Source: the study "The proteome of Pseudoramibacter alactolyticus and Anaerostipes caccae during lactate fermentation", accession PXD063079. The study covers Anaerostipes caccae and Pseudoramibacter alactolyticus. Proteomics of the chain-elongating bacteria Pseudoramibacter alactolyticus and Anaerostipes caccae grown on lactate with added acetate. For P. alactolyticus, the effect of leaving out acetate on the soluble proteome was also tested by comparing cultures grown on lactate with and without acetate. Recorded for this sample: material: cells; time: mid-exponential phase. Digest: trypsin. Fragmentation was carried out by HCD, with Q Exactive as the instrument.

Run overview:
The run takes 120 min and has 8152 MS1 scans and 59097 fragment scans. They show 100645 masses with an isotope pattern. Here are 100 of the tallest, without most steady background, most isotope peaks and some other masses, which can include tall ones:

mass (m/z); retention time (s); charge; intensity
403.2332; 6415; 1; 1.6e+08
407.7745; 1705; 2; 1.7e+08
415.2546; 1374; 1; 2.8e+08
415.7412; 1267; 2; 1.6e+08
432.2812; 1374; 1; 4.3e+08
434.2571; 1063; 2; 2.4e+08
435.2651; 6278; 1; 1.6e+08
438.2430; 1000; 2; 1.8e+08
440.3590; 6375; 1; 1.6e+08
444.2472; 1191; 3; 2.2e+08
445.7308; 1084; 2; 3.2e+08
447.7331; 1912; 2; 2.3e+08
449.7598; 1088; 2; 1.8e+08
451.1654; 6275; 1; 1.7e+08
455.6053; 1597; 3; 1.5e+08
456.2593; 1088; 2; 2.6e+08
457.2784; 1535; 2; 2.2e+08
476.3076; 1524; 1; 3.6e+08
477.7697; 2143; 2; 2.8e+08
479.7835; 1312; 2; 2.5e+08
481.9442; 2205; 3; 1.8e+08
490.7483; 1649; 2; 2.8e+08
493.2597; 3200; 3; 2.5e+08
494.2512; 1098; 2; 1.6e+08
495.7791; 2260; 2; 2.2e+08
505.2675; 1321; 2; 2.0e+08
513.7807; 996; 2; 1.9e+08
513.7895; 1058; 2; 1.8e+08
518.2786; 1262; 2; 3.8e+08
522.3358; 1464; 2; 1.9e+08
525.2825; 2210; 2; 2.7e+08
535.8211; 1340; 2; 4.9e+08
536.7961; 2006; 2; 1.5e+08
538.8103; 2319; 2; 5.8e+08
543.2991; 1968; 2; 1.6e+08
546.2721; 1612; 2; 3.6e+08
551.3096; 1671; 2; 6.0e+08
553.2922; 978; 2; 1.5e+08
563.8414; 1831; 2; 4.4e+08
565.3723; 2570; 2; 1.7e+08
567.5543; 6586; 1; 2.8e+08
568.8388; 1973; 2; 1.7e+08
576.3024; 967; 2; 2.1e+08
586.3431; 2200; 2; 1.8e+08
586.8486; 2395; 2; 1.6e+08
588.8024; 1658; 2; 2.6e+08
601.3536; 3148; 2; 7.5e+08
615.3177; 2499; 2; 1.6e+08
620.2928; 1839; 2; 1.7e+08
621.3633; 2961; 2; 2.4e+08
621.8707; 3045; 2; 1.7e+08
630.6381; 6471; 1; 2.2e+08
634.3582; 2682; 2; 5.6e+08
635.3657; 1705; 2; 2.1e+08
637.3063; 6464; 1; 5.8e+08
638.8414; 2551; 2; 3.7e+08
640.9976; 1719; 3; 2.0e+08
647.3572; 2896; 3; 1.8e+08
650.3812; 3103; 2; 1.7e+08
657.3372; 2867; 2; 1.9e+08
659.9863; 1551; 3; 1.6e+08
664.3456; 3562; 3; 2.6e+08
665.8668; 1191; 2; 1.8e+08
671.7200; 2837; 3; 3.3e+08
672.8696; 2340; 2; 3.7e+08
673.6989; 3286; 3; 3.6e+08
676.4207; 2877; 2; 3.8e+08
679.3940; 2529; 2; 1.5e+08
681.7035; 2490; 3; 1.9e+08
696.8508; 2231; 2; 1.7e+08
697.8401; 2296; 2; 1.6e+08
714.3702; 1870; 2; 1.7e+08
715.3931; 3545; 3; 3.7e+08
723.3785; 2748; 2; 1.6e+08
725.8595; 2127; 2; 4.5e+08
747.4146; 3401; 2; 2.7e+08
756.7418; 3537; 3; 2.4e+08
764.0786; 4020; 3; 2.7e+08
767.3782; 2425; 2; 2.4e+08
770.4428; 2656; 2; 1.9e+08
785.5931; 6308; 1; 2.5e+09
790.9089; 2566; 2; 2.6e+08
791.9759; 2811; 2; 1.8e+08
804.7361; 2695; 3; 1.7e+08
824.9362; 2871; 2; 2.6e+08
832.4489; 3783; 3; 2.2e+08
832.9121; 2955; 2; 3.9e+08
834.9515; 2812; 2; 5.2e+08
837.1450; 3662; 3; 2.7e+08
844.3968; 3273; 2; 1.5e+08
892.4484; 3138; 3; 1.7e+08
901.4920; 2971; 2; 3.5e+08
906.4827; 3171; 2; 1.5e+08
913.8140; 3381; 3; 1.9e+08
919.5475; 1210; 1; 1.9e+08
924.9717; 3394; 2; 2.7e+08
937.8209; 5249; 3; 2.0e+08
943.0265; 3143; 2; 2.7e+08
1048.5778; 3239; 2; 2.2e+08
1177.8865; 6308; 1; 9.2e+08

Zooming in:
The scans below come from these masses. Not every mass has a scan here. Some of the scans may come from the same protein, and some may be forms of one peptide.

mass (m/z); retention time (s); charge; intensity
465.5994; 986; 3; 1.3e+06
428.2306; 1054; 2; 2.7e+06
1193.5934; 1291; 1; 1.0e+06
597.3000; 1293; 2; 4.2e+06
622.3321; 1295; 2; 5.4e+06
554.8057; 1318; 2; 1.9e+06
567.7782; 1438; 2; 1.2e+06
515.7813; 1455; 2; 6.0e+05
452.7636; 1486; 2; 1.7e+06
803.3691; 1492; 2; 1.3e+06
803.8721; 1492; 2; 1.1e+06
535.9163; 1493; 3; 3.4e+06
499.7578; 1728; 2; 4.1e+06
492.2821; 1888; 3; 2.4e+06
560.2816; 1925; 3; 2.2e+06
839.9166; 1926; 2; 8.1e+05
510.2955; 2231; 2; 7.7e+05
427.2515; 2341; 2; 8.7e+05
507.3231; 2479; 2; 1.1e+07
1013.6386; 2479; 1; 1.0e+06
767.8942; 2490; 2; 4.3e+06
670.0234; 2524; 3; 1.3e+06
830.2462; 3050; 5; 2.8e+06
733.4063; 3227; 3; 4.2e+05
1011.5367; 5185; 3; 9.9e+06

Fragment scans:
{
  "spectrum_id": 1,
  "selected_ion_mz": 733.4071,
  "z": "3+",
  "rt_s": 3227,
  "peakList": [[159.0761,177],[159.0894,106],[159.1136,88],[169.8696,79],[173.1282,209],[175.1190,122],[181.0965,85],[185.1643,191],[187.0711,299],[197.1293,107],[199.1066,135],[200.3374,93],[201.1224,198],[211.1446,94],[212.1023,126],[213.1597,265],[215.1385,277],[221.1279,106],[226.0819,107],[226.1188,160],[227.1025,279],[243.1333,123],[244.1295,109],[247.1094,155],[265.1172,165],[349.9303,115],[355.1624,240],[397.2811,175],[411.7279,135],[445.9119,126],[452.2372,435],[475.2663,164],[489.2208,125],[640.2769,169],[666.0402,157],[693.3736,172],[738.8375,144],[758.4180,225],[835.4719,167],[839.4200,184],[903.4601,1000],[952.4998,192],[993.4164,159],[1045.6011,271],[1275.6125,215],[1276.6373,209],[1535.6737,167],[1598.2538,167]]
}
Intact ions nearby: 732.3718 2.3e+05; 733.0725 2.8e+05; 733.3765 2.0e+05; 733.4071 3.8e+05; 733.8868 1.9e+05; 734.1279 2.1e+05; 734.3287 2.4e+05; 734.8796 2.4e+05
Labelled peaks: y3^2+ 159.1136, a2 185.1643, y4-17^2+ 201.1224, b2 213.1597, int PEQ 355.1624, b4 397.2811, y8^2+ 452.2372, y8 903.4601, y12 1275.6125
Proposed peptides:
1) IVIALGGNALGDSLPEQMTAVK picked at isotope +1 60%

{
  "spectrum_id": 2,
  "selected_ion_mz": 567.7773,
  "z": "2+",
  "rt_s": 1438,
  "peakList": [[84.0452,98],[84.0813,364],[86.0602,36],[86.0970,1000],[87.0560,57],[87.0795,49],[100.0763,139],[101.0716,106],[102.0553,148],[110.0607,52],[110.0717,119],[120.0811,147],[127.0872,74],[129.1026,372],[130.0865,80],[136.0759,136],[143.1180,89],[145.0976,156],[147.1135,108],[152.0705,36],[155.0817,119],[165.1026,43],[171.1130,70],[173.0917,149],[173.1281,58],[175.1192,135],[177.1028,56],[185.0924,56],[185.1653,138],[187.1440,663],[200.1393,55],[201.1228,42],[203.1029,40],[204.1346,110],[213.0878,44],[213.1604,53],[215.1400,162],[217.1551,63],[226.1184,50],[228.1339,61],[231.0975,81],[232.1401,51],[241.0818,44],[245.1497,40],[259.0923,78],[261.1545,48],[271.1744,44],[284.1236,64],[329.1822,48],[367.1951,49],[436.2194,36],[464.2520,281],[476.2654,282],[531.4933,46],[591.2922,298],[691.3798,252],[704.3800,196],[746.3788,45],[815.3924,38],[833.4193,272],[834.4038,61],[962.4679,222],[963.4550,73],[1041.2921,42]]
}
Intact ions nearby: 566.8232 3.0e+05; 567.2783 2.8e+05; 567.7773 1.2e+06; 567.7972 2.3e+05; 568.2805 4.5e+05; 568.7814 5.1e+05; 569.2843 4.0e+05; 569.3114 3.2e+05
Labelled peaks: imm E-18 84.0452, imm L/I 86.0970, imm E 102.0553, a2 145.0976, b2-18 155.0817, b2 173.0917, y1 175.1192, y2-17 271.1744, b3-18 284.1236, y4 476.2654, y5 591.2922, y6 704.3800, y7 833.4193, y8 962.4679
Proposed peptides:
1) ATEEIDGMIR 99%

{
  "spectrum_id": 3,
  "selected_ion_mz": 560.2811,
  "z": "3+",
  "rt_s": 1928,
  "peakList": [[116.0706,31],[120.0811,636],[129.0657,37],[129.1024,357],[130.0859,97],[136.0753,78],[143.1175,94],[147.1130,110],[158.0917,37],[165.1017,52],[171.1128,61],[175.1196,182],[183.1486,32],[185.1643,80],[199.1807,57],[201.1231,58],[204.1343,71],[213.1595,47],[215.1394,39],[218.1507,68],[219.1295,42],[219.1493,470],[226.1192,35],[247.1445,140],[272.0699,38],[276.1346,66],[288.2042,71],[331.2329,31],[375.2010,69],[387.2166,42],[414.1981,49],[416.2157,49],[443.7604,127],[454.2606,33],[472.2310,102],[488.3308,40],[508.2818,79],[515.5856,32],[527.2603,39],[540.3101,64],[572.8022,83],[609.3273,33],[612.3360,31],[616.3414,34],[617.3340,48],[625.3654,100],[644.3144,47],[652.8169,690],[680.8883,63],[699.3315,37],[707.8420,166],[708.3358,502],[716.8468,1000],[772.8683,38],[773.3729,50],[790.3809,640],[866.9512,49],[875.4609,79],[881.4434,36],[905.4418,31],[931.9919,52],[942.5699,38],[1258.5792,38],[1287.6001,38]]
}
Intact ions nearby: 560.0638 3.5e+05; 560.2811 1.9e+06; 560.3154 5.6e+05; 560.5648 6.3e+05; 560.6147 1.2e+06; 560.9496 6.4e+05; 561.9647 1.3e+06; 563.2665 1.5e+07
Labelled peaks: imm F 120.0811, y1-17 158.0917, y1 175.1196, a2 219.1493, b2 247.1445, int FQ 276.1346, b3 375.2010, y6^2+ 387.2166, y7^2+ 443.7604, y8^2+ 508.2818, y12^3+ 527.2603, y9^2+ 572.8022, y5 617.3340, b10-17^2+ 644.3144, b10^2+ 652.8169, y11-18^2+ 707.8420, y11-17^2+ 708.3358, y11^2+ 716.8468, y12^2+ 790.3809, b10-17 1287.6001
Proposed peptides:
1) VFQC(cam)EEIREIAER 99%

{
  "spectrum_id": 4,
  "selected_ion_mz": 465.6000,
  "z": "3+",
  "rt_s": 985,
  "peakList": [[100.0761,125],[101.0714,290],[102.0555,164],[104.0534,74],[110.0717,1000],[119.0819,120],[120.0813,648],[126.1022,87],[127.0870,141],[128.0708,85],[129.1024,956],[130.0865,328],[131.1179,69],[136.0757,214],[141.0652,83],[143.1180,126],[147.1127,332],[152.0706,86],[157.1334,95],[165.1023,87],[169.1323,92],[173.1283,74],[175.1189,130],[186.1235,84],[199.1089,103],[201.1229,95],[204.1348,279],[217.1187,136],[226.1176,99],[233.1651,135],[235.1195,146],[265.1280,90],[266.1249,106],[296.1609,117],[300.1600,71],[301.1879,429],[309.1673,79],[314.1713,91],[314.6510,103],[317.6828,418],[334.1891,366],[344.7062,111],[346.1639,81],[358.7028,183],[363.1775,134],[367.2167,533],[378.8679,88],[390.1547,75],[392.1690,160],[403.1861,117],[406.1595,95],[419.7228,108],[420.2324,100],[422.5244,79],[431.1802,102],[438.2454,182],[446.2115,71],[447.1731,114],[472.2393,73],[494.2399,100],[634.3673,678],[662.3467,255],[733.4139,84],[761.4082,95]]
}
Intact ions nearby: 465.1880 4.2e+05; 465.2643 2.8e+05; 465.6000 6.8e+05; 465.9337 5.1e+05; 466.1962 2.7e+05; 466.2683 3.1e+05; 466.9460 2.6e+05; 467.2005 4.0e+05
Labelled peaks: imm E 102.0555, imm H 110.0717, imm F 120.0813, b2^2+ 129.1024, y1-17 130.0865, y1 147.1127, y2-18 186.1235, y2 204.1348, int HP 235.1195, y3 301.1879, y6^2+ 317.6828, int PVH 334.1891, y7-17^2+ 358.7028, y7^2+ 367.2167, int EEF 406.1595, y4-18 420.2324, y4 438.2454, y6 634.3673, b5 662.3467, b6 761.4082
Proposed peptides:
1) KKEEFVPVHPGK 99%

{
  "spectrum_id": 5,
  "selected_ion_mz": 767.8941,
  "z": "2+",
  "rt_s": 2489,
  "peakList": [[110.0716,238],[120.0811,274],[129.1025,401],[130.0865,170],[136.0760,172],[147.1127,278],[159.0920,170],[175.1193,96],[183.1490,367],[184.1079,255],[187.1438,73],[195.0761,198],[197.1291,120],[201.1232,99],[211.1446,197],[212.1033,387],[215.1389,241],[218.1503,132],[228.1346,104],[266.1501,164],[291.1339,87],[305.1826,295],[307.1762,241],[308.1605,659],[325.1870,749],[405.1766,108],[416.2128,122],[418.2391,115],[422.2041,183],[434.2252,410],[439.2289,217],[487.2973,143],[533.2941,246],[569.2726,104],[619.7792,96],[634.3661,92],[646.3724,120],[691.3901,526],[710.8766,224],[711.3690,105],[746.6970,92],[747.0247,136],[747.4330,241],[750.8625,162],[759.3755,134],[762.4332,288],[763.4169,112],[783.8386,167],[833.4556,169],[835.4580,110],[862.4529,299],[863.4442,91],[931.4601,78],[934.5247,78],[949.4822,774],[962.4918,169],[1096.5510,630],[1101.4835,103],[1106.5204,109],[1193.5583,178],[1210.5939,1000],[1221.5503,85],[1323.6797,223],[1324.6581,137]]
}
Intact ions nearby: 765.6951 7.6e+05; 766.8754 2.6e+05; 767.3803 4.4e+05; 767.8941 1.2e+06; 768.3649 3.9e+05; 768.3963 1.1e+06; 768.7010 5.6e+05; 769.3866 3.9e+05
Labelled peaks: imm F 120.0811, y1-18 129.1025, y1-17 130.0865, y1 147.1127, int PL-28 183.1490, a2 184.1079, int TL-28 187.1438, b2-17 195.0761, int TL-18 197.1291, y2-17 201.1232, int PL 211.1446, b2 212.1033, int TL 215.1389, y2 218.1503, int LN 228.1346, y3 305.1826, b3-18 307.1762, b3-17 308.1605, b3 325.1870, y4-18 416.2128, b4-17 422.2041, y4 434.2252, b4 439.2289, y5 533.2941, b5-17 569.2726, y6 646.3724, y13^2+ 710.8766, y7 747.4330, precursor-17^2+ 759.3755, y8 862.4529, y9 949.4822, y10 1096.5510, y11-17 1193.5583, y11 1210.5939, y12 1323.6797
Proposed peptides:
1) NPLNFSDTLVESAK 99%

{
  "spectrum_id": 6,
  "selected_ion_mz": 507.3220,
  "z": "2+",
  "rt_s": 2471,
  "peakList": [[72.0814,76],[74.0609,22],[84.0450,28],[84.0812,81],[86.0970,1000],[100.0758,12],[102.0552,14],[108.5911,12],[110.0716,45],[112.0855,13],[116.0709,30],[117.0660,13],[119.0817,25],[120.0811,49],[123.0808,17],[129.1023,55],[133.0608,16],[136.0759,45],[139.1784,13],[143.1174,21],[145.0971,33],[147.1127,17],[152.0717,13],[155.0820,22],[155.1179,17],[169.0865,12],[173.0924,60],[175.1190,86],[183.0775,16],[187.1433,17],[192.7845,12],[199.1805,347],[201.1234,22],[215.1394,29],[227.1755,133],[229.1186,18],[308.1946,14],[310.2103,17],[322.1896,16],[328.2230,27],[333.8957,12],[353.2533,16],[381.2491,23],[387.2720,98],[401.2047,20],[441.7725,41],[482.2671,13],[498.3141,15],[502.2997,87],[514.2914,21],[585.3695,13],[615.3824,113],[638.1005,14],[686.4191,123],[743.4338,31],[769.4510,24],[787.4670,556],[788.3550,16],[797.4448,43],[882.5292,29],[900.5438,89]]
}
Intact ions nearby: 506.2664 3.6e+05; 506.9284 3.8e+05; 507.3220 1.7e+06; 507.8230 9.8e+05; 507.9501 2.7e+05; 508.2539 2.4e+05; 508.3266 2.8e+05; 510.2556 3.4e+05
Labelled peaks: imm V 72.0814, imm T 74.0609, imm L/I 86.0970, imm R-17 112.0855, int TA-28 145.0971, int TA-18 155.0820, int TA 173.0924, y1 175.1190, int LT-28 187.1433, a2 199.1805, int ID-28 201.1234, int LT 215.1394, b2 227.1755, int ID 229.1186, y5^2+ 308.1946, b3-18 310.2103, b3 328.2230, b4-18 381.2491, y3 387.2720, int TAID 401.2047, y8-18^2+ 441.7725, precursor-18^2+ 498.3141, y4 502.2997, y5 615.3824, y6 686.4191, y7-18 769.4510, y7 787.4670, y8 900.5438
Proposed peptides:
1) ILTAIDLVR 99%

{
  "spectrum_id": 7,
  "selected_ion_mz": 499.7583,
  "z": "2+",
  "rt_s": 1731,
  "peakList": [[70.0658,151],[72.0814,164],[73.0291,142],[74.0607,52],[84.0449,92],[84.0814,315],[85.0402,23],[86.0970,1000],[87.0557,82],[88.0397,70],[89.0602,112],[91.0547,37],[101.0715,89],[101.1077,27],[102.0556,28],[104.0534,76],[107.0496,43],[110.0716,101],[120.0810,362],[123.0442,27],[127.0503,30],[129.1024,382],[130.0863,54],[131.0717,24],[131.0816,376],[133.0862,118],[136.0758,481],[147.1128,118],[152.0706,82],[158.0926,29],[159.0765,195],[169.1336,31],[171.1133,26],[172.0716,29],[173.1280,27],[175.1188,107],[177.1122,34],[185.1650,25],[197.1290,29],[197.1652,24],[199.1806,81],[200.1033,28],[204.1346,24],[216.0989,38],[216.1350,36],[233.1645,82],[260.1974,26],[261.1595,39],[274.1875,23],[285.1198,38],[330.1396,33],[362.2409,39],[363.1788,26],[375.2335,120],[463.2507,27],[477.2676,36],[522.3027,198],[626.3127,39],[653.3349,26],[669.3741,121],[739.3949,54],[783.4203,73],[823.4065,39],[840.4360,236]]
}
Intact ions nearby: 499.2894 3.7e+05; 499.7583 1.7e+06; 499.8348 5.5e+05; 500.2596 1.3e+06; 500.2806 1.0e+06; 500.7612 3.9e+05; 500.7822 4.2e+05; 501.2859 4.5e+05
Labelled peaks: imm V 72.0814, imm T 74.0607, imm N 87.0557, imm F 120.0810, a2 131.0816, y1-17 158.0926, b2 159.0765, y1 175.1188, b3 216.0989, y2 274.1875, b4 330.1396, y3 375.2335, y4 522.3027, y5 669.3741, y6 783.4203, y7-17 823.4065, y7 840.4360
Proposed peptides:
1) SAGNFFTVR 99%

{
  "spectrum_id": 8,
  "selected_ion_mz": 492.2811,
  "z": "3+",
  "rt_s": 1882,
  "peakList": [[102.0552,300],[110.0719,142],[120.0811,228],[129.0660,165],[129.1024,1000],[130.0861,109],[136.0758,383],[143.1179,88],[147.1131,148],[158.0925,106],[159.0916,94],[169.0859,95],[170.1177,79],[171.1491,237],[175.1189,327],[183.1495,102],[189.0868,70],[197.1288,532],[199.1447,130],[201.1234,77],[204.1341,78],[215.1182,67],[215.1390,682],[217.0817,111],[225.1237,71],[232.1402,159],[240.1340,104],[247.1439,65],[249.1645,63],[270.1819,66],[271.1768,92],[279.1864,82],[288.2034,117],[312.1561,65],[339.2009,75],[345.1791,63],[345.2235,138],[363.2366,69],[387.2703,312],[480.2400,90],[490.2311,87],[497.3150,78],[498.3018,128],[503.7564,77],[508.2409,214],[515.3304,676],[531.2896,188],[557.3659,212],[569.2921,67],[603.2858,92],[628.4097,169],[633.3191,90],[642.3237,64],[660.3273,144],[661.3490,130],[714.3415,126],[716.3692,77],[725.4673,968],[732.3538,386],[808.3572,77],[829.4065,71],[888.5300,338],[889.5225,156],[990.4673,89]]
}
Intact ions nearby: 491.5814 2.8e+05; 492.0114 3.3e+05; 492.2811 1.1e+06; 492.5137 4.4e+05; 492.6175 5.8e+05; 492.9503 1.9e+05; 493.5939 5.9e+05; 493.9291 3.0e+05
Labelled peaks: a1 102.0552, imm Y 136.0758, y1-17 158.0925, y1 175.1189, int SE-28 189.0868, int IS 201.1234, a2 215.1390, int SE 217.0817, b2-18 225.1237, y2-17 271.1768, y2 288.2034, b3-18 312.1561, int PLQ 339.2009, int SEK 345.1791, y6^2+ 363.2366, y3 387.2703, y4-17 498.3018, int SEKY 508.2409, y4 515.3304, b5-18 569.2921, y5 628.4097, y6 725.4673, b6-18 732.3538, b7-18 829.4065, y7 888.5300
Proposed peptides:
1) EISEKYPLQVIR 99%

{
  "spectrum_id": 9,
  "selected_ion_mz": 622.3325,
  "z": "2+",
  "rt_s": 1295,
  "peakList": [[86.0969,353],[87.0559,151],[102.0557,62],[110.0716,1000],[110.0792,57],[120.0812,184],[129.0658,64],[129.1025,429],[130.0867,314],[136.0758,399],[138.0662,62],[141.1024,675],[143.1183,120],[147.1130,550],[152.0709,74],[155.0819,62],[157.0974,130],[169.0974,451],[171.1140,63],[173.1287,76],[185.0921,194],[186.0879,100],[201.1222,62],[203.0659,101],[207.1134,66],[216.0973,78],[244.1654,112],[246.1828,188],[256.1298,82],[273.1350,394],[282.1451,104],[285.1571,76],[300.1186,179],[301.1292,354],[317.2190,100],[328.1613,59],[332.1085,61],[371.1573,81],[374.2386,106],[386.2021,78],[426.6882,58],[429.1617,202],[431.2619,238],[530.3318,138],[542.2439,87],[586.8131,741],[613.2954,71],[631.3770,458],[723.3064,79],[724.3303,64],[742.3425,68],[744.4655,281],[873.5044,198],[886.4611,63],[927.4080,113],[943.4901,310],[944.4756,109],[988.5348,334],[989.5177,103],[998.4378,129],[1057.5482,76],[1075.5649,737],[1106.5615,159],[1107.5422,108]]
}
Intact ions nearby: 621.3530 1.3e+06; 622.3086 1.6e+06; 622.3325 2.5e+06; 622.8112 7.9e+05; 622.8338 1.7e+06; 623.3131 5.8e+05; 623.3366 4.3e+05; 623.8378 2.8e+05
Labelled peaks: imm L/I 86.0969, imm N 87.0559, imm E 102.0557, y1-18 129.1025, y1-17 130.0867, a2 141.1024, int AV-28 143.1183, y1 147.1130, int PS-28 157.0974, b2 169.0974, int AV 171.1140, int TV-28 173.1287, int PS 185.0921, int NA 186.0879, int TV 201.1222, int SD 203.0659, y2 246.1828, b3 256.1298, int VNA 285.1571, int PSD 300.1186, y3 317.2190, int SDE 332.1085, b4 371.1573, int TVNA 386.2021, int PSDE 429.1617, y4 431.2619, y5 530.3318, int PSDEI 542.2439, y11^2+ 586.8131, y6 631.3770, y7 744.4655, y8 873.5044, y9 988.5348, y10-18 1057.5482, y10 1075.5649
Proposed peptides:
1) APSDEITVNAVK 99%
Another precursor seems to contribute: HYGTYTFGAVK/2 at m/z 622.31, with b2 301.1292, y4 374.2386, b6 723.3064, b8 927.4080, y9 943.4901, b9 998.4378, y10 1106.5615

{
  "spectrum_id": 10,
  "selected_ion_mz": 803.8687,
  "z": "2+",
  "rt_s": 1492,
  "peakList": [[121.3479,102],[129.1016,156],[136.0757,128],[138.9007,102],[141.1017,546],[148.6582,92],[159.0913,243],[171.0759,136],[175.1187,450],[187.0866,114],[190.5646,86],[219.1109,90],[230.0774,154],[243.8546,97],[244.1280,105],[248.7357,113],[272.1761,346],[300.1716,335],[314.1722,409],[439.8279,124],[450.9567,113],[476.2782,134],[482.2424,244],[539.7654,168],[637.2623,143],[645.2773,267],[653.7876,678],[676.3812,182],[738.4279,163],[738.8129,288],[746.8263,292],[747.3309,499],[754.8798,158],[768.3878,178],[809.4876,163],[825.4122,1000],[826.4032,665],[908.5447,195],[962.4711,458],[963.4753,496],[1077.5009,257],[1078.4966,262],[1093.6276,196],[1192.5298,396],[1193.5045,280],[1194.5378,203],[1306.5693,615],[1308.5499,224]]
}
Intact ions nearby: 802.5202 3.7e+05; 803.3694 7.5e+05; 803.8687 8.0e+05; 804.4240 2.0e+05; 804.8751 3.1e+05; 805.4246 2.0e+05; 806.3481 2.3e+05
Labelled peaks: imm Y 136.0757, imm W 159.0913, y1 175.1187, int ND 230.0774, a2 272.1761, b2 300.1716, y4 476.2782, y11-17^2+ 645.2773, y11^2+ 653.7876, y12^2+ 746.8263, y12^2+ iso1 747.3309, y6 768.3878, y7 825.4122, y8 962.4711, y8 iso1 963.4753, y9 1077.5009, y9 iso1 1078.4966, y10 1192.5298, y11 1306.5693
Proposed peptides:
1) LWNDDHGYESTLR picked at isotope +1 99%

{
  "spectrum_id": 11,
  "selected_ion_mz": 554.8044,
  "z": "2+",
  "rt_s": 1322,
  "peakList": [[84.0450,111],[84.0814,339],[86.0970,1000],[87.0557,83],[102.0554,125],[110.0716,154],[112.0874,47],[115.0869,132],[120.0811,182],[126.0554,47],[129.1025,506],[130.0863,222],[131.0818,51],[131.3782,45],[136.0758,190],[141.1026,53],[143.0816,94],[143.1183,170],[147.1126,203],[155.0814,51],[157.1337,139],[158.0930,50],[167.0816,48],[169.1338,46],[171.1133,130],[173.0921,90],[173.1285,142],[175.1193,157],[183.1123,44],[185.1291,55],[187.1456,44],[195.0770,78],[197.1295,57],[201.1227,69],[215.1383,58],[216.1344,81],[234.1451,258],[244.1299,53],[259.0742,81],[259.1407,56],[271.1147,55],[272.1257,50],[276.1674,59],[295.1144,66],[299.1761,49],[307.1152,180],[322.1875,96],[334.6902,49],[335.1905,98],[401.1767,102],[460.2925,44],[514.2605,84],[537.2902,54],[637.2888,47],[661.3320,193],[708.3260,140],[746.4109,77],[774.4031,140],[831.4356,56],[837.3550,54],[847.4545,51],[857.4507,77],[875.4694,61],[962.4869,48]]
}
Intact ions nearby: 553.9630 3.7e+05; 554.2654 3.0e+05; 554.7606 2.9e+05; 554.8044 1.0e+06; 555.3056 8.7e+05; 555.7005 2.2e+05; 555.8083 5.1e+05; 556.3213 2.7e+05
Labelled peaks: imm E-18 84.0450, imm K-17 84.0814, imm L/I 86.0970, imm E 102.0554, imm R-17 112.0874, imm F 120.0811, y1-18 129.1025, y1-17 130.0863, y1 147.1126, y2-18 216.1344, y2 234.1451, y3 335.1905, b3 401.1767, b4 514.2605, b5 661.3320, b6 774.4031, b7-18 857.4507, b7 875.4694, b8 962.4869
Proposed peptides:
1) REDLFLTSK 99%

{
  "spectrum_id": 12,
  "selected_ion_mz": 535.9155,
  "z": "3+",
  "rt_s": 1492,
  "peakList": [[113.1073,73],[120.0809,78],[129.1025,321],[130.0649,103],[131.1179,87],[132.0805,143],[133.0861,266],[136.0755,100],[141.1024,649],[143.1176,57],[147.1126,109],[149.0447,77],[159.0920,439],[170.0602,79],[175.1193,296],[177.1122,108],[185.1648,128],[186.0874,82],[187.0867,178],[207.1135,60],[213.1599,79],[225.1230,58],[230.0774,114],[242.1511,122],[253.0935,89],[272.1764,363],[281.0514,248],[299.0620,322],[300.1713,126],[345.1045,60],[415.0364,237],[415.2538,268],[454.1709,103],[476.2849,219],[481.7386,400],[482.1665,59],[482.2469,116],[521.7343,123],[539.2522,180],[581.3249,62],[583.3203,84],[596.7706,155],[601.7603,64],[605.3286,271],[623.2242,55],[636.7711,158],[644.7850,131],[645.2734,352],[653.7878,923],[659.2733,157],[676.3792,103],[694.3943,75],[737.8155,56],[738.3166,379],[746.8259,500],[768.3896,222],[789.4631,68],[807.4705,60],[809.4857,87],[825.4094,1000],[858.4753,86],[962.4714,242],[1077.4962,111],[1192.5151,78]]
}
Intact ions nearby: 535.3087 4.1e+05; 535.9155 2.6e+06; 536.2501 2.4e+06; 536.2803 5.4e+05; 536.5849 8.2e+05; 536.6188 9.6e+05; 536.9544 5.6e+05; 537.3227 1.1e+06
Labelled peaks: imm Y 136.0755, imm W 159.0920, y1 175.1193, int ND 230.0774, int DH 253.0935, a2 272.1764, b2 300.1713, int NDD 345.1045, y4 476.2849, y8^2+ 481.7386, int NDDH 482.1665, y9^2+ 539.2522, y10^2+ 596.7706, y5 605.3286, y11-18^2+ 644.7850, y11-17^2+ 645.2734, y11^2+ 653.7878, y12-18^2+ 737.8155, y12-17^2+ 738.3166, y12^2+ 746.8259, y6 768.3896, y7 825.4094, y8 962.4714, y9 1077.4962, y10 1192.5151
Proposed peptides:
1) LWNDDHGYESTLR 99%

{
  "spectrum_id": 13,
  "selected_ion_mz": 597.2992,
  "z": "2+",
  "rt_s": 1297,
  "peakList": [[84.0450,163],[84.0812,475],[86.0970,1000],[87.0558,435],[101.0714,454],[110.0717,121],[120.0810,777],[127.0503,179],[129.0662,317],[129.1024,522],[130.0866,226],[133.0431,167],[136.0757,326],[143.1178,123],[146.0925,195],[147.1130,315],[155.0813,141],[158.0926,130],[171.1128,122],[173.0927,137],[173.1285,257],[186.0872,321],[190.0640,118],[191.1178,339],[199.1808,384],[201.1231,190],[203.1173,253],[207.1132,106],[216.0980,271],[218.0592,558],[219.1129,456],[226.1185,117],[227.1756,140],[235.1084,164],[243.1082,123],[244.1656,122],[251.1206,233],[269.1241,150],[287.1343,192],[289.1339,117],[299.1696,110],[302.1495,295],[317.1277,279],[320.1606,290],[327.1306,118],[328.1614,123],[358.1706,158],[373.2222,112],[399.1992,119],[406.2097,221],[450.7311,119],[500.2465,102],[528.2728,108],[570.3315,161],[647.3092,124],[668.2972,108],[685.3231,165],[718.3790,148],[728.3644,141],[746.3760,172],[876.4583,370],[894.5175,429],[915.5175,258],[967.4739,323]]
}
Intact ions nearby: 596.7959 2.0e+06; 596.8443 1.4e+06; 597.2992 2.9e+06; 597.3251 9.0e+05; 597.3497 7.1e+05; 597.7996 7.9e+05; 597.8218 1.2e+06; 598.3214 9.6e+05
Labelled peaks: imm Q-17 84.0450, imm K-17 84.0812, imm L/I 86.0970, imm Q 101.0714, y1-18 129.1024, y1-17 130.0866, a1 133.0431, y1 147.1130, a2 190.0640, b2 218.0592, a3 289.1339, b3 317.1277, int SAAQ 358.1706, y3 406.2097, y8 876.4583
Proposed peptides:
1) C(cam)GVSAAQLC(cam)VK picked at isotope +1 99%

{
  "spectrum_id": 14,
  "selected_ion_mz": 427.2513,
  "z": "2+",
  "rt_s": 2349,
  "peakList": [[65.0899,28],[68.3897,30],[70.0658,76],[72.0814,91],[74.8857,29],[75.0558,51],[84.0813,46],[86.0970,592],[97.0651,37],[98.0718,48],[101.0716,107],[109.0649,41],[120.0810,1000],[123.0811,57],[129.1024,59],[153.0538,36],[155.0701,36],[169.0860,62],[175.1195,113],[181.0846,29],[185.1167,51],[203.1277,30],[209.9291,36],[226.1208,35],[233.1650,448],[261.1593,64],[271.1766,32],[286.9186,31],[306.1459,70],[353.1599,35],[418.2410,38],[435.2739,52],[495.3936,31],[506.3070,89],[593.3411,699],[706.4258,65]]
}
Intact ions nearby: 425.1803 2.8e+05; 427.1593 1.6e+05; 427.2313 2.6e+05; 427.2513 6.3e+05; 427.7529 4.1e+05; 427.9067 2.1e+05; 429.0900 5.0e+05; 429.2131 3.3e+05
Labelled peaks: imm L/I 86.0970, imm F 120.0810, y1 175.1195, a2 233.1650, b2 261.1593, y2-17 271.1766, int SAF 306.1459, precursor-18^2+ 418.2410, y3 435.2739, y4 506.3070, y5 593.3411, y6 706.4258
Proposed peptides:
1) FLSAFLR 99%

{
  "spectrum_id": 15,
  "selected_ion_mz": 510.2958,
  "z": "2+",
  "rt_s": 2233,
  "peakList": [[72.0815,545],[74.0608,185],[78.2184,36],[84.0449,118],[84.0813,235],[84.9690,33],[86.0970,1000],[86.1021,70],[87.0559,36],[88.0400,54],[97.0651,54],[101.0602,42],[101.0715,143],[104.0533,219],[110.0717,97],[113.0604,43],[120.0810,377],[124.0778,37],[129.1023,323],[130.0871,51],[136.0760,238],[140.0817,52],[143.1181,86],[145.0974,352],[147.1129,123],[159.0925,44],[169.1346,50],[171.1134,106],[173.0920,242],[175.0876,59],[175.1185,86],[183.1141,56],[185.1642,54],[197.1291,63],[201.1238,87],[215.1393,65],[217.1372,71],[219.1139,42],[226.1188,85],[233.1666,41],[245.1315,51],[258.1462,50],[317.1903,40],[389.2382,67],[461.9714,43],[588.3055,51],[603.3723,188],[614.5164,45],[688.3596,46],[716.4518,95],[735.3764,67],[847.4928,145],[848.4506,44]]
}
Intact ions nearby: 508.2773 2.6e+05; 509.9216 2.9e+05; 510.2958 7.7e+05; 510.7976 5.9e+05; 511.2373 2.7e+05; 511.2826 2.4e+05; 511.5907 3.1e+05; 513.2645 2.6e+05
Labelled peaks: a1 74.0608, imm E-18 84.0449, imm K-17 84.0813, imm L/I 86.0970, imm M 104.0533, y1-18 129.1023, y1-17 130.0871, a2 145.0974, y1 147.1129, b2 173.0920, int IT-18 197.1291, int IT 215.1393, int MI-28 217.1372, int MI 245.1315, y2-18 258.1462, y3 389.2382, y5 603.3723, y6 716.4518, y7 847.4928
Proposed peptides:
1) TAMITLLEK 99%

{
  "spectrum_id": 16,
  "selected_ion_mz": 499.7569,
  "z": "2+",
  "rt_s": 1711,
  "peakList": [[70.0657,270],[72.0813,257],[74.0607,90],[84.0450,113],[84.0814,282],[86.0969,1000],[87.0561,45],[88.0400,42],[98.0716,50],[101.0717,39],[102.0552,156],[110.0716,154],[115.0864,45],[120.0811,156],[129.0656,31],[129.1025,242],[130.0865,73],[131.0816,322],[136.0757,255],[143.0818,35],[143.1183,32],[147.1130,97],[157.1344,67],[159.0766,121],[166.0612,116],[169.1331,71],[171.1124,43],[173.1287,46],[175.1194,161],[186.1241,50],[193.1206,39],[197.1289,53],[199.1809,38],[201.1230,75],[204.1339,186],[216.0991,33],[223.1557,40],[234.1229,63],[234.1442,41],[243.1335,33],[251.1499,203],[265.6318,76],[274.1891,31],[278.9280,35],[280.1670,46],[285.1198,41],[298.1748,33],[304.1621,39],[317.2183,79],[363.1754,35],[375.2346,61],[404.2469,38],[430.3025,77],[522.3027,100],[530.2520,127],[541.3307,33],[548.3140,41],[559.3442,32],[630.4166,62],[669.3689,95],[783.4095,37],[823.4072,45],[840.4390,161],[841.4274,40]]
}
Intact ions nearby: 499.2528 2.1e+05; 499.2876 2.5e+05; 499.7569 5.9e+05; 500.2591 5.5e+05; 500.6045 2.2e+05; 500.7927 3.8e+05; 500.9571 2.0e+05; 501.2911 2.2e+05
The same precursor as scan 7 and at about the same time. Shared peaks include that scan's b3, y1, y2, y3, y4, y5, y6 and y7.
Labelled peaks: imm V 72.0813, imm T 74.0607, imm N 87.0561, imm F 120.0811, a2 131.0816, b2 159.0766, y1 175.1194, b3 216.0991, y2 274.1891, y3 375.2346, y4 522.3027, y5 669.3689, y6 783.4095, y7-17 823.4072, y7 840.4390
Proposed peptides:
1) SAGNFFTVR 99%

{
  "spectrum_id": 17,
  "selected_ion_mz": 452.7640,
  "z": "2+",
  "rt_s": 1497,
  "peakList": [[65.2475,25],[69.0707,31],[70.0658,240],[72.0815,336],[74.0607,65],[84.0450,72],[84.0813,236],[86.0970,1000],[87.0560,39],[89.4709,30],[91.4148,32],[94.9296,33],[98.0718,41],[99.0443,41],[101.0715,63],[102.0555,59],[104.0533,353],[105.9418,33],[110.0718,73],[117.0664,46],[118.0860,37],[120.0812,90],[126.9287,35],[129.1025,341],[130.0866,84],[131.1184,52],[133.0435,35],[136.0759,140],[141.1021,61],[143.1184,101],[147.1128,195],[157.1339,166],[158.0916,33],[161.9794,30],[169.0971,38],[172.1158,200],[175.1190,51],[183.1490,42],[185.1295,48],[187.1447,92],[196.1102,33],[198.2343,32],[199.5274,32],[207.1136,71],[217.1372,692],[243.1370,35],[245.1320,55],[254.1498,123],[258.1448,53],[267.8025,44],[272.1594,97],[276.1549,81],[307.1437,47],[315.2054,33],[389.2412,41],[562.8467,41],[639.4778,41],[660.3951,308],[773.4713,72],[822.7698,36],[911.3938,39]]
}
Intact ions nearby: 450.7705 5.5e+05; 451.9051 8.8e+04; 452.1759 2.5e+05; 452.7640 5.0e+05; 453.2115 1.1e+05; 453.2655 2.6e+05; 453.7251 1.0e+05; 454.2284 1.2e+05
Labelled peaks: imm T 74.0607, imm E-18 84.0450, imm K-17 84.0813, imm L/I 86.0970, imm E 102.0555, imm M 104.0533, y1-18 129.1025, y1-17 130.0866, y1 147.1128, a2 217.1372, b2 245.1320, int IGT-18 254.1498, y2-18 258.1448, int IGT 272.1594, y2 276.1549, y3 389.2412, y6 660.3951, y7 773.4713
Proposed peptides:
1) MIGTLIEK 98%

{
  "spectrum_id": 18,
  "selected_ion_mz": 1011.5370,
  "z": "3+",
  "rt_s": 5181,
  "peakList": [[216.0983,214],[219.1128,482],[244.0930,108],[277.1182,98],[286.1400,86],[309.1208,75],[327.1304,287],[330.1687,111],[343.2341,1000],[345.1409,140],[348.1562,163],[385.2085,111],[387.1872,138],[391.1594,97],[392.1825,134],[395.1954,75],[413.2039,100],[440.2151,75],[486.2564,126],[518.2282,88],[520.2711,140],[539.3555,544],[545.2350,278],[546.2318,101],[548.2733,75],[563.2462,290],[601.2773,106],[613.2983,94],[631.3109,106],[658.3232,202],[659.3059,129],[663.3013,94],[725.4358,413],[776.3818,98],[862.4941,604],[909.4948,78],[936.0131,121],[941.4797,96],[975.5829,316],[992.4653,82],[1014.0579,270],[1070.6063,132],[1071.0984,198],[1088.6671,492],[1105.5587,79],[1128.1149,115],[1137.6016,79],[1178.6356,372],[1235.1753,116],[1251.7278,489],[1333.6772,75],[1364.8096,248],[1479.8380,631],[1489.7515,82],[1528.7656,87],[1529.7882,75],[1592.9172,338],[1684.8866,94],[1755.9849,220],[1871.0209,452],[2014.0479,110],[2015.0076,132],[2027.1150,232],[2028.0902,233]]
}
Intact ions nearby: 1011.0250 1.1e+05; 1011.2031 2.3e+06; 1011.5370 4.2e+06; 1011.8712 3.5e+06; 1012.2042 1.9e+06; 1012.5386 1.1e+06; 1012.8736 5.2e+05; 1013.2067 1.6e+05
Labelled peaks: int NT 216.0983, b2 219.1128, int EN 244.0930, int FE 277.1182, int DLG 286.1400, int ENT-18 327.1304, int ITD 330.1687, y3 343.2341, int ENT 345.1409, b3 348.1562, int DLGV 385.2085, int TDLG 387.1872, int FEN 391.1594, int DYL 392.1825, int HWPV 520.2711, y5 539.3555, b5-18 545.2350, b5 563.2462, b6-18 658.3232, b6-17 659.3059, y6 725.4358, y7 862.4941, y15^2+ 936.0131, y8 975.5829, y17^2+ 1014.0579, y18^2+ 1070.6063, y9 1088.6671, y19^2+ 1128.1149, y20^2+ 1178.6356, y21^2+ 1235.1753, y10 1251.7278, y11 1364.8096, y12 1479.8380, y13 1592.9172, y14 1755.9849, y15 1871.0209, y17 2027.1150
Proposed peptides:
1) AFENTITDLGVDYLDLYLIHWPVPVK picked at isotope +1 99%

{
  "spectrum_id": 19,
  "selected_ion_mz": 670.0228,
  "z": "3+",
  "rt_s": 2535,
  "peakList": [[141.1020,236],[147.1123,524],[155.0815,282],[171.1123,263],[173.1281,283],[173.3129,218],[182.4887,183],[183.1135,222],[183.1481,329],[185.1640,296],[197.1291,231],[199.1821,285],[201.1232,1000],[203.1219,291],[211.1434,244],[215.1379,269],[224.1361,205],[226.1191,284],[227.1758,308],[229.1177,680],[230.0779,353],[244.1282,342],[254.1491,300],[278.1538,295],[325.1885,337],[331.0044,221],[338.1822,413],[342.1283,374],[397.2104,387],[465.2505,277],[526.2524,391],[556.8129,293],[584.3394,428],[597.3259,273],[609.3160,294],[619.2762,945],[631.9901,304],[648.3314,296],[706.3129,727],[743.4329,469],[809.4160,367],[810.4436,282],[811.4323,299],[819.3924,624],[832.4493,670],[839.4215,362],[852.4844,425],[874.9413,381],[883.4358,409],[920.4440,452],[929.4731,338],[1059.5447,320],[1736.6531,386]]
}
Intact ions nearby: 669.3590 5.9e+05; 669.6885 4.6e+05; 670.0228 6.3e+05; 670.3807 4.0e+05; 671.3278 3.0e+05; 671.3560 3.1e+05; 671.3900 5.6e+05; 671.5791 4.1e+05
Labelled peaks: y1 147.1123, y2 278.1538, int PED 342.1283, b5 584.3394, y5 619.2762, y16^3+ 631.9901, y6 706.3129, b13^2+ 743.4329, y7 819.3924, y15-17^2+ 874.9413, y15^2+ 883.4358, y8 920.4440
Proposed peptides:
1) IKDNLKLDFTISPEDMK picked at isotope +1 99%

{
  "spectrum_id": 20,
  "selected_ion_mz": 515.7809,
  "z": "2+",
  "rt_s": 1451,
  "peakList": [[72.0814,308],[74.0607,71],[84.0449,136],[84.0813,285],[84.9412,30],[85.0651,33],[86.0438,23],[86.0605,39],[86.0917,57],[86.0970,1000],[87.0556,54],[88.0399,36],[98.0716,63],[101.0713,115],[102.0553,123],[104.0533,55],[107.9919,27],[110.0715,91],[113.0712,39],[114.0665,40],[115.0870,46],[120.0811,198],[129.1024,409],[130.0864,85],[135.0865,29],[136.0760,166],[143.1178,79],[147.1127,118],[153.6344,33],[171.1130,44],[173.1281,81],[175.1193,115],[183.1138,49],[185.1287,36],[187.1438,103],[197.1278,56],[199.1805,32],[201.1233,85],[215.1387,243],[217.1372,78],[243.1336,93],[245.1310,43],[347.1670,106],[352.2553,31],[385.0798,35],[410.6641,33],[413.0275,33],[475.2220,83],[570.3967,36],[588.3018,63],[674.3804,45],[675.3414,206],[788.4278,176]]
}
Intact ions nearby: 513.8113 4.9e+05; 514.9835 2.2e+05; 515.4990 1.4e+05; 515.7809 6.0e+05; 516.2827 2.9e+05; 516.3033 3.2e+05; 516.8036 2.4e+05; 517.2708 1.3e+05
Labelled peaks: imm E-18 84.0449, imm L/I 86.0970, imm D 88.0399, imm Q 101.0713, a1 102.0553, y1 175.1193, a2 215.1387, b2 243.1336, y3 347.1670, y4 475.2220, y5 588.3018, y6 675.3414, y7 788.4278
Proposed peptides:
1) ELLSIQGDR 99%

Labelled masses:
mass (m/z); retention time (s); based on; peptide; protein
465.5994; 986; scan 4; KKEEFVPVHPGK; cysS
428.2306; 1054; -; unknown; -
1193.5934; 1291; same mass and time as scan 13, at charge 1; C(cam)GVSAAQLC(cam)VK picked at isotope +1; Oxidoreductase, aldo/keto reductase family protein (B0MBQ9)
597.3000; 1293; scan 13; C(cam)GVSAAQLC(cam)VK picked at isotope +1; Oxidoreductase, aldo/keto reductase family protein (B0MBQ9)
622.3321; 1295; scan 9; APSDEITVNAVK; Oxidoreductase, aldo/keto reductase family protein (B0MBQ9)
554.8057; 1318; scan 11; REDLFLTSK; Oxidoreductase, aldo/keto reductase family protein (B0MBQ9)
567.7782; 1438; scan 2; ATEEIDGMIR; cysS
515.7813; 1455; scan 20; ELLSIQGDR; MobA-like NTP transferase domain-containing protein (B0MJD7)
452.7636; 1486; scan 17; MIGTLIEK; cysS
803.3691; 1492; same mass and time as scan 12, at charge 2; LWNDDHGYESTLR; Oxidoreductase, aldo/keto reductase family protein (B0MBQ9)
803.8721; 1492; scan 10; LWNDDHGYESTLR picked at isotope +1; Oxidoreductase, aldo/keto reductase family protein (B0MBQ9)
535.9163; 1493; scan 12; LWNDDHGYESTLR; Oxidoreductase, aldo/keto reductase family protein (B0MBQ9)
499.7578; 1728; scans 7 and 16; SAGNFFTVR; cysS
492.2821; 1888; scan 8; EISEKYPLQVIR; cysS
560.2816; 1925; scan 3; VFQC(cam)EEIREIAER; Oxidoreductase, aldo/keto reductase family protein (B0MBQ9)
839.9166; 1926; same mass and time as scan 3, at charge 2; VFQC(cam)EEIREIAER; Oxidoreductase, aldo/keto reductase family protein (B0MBQ9)
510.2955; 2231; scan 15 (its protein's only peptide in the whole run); TAMITLLEK; arcC (rests on one peptide)
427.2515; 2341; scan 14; FLSAFLR; MobA-like NTP transferase domain-containing protein (B0MJD7)
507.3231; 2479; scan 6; ILTAIDLVR; cysS
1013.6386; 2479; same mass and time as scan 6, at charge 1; ILTAIDLVR; cysS
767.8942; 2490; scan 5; NPLNFSDTLVESAK; cysS
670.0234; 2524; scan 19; IKDNLKLDFTISPEDMK picked at isotope +1; Oxidoreductase, aldo/keto reductase family protein (B0MBQ9)
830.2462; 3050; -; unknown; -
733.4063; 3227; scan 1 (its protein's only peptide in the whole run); IVIALGGNALGDSLPEQMTAVK picked at isotope +1 (uncertain); arcC, if the peptide is right (rests on one peptide)
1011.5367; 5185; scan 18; AFENTITDLGVDYLDLYLIHWPVPVK picked at isotope +1; Oxidoreductase, aldo/keto reductase family protein (B0MBQ9)

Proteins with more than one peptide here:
- Scans 2, 4, 5, 6, 7, 8, 16 and 17: 7 peptides of Cysteine--tRNA ligase (cysS, B0MA36, Anaerostipes caccae). These scans cover residues 10-21, 113-130, 271-291, 301-314 and 320-328 of its 466 residues.
- Scans 3, 9, 10, 11, 12, 13, 18 and 19: 7 peptides of Oxidoreductase, aldo/keto reductase family protein (ANACAC_01080, B0MBQ9, Anaerostipes caccae). These scans cover residues 31-42, 75-122, 209-232 and 251-267 of its 287 residues.
- Scans 14 and 20: 2 peptides of MobA-like NTP transferase domain-containing protein (ANACAC_03749, B0MJD7, Anaerostipes caccae). These scans cover residues 118-124 and 151-159 of its 193 residues.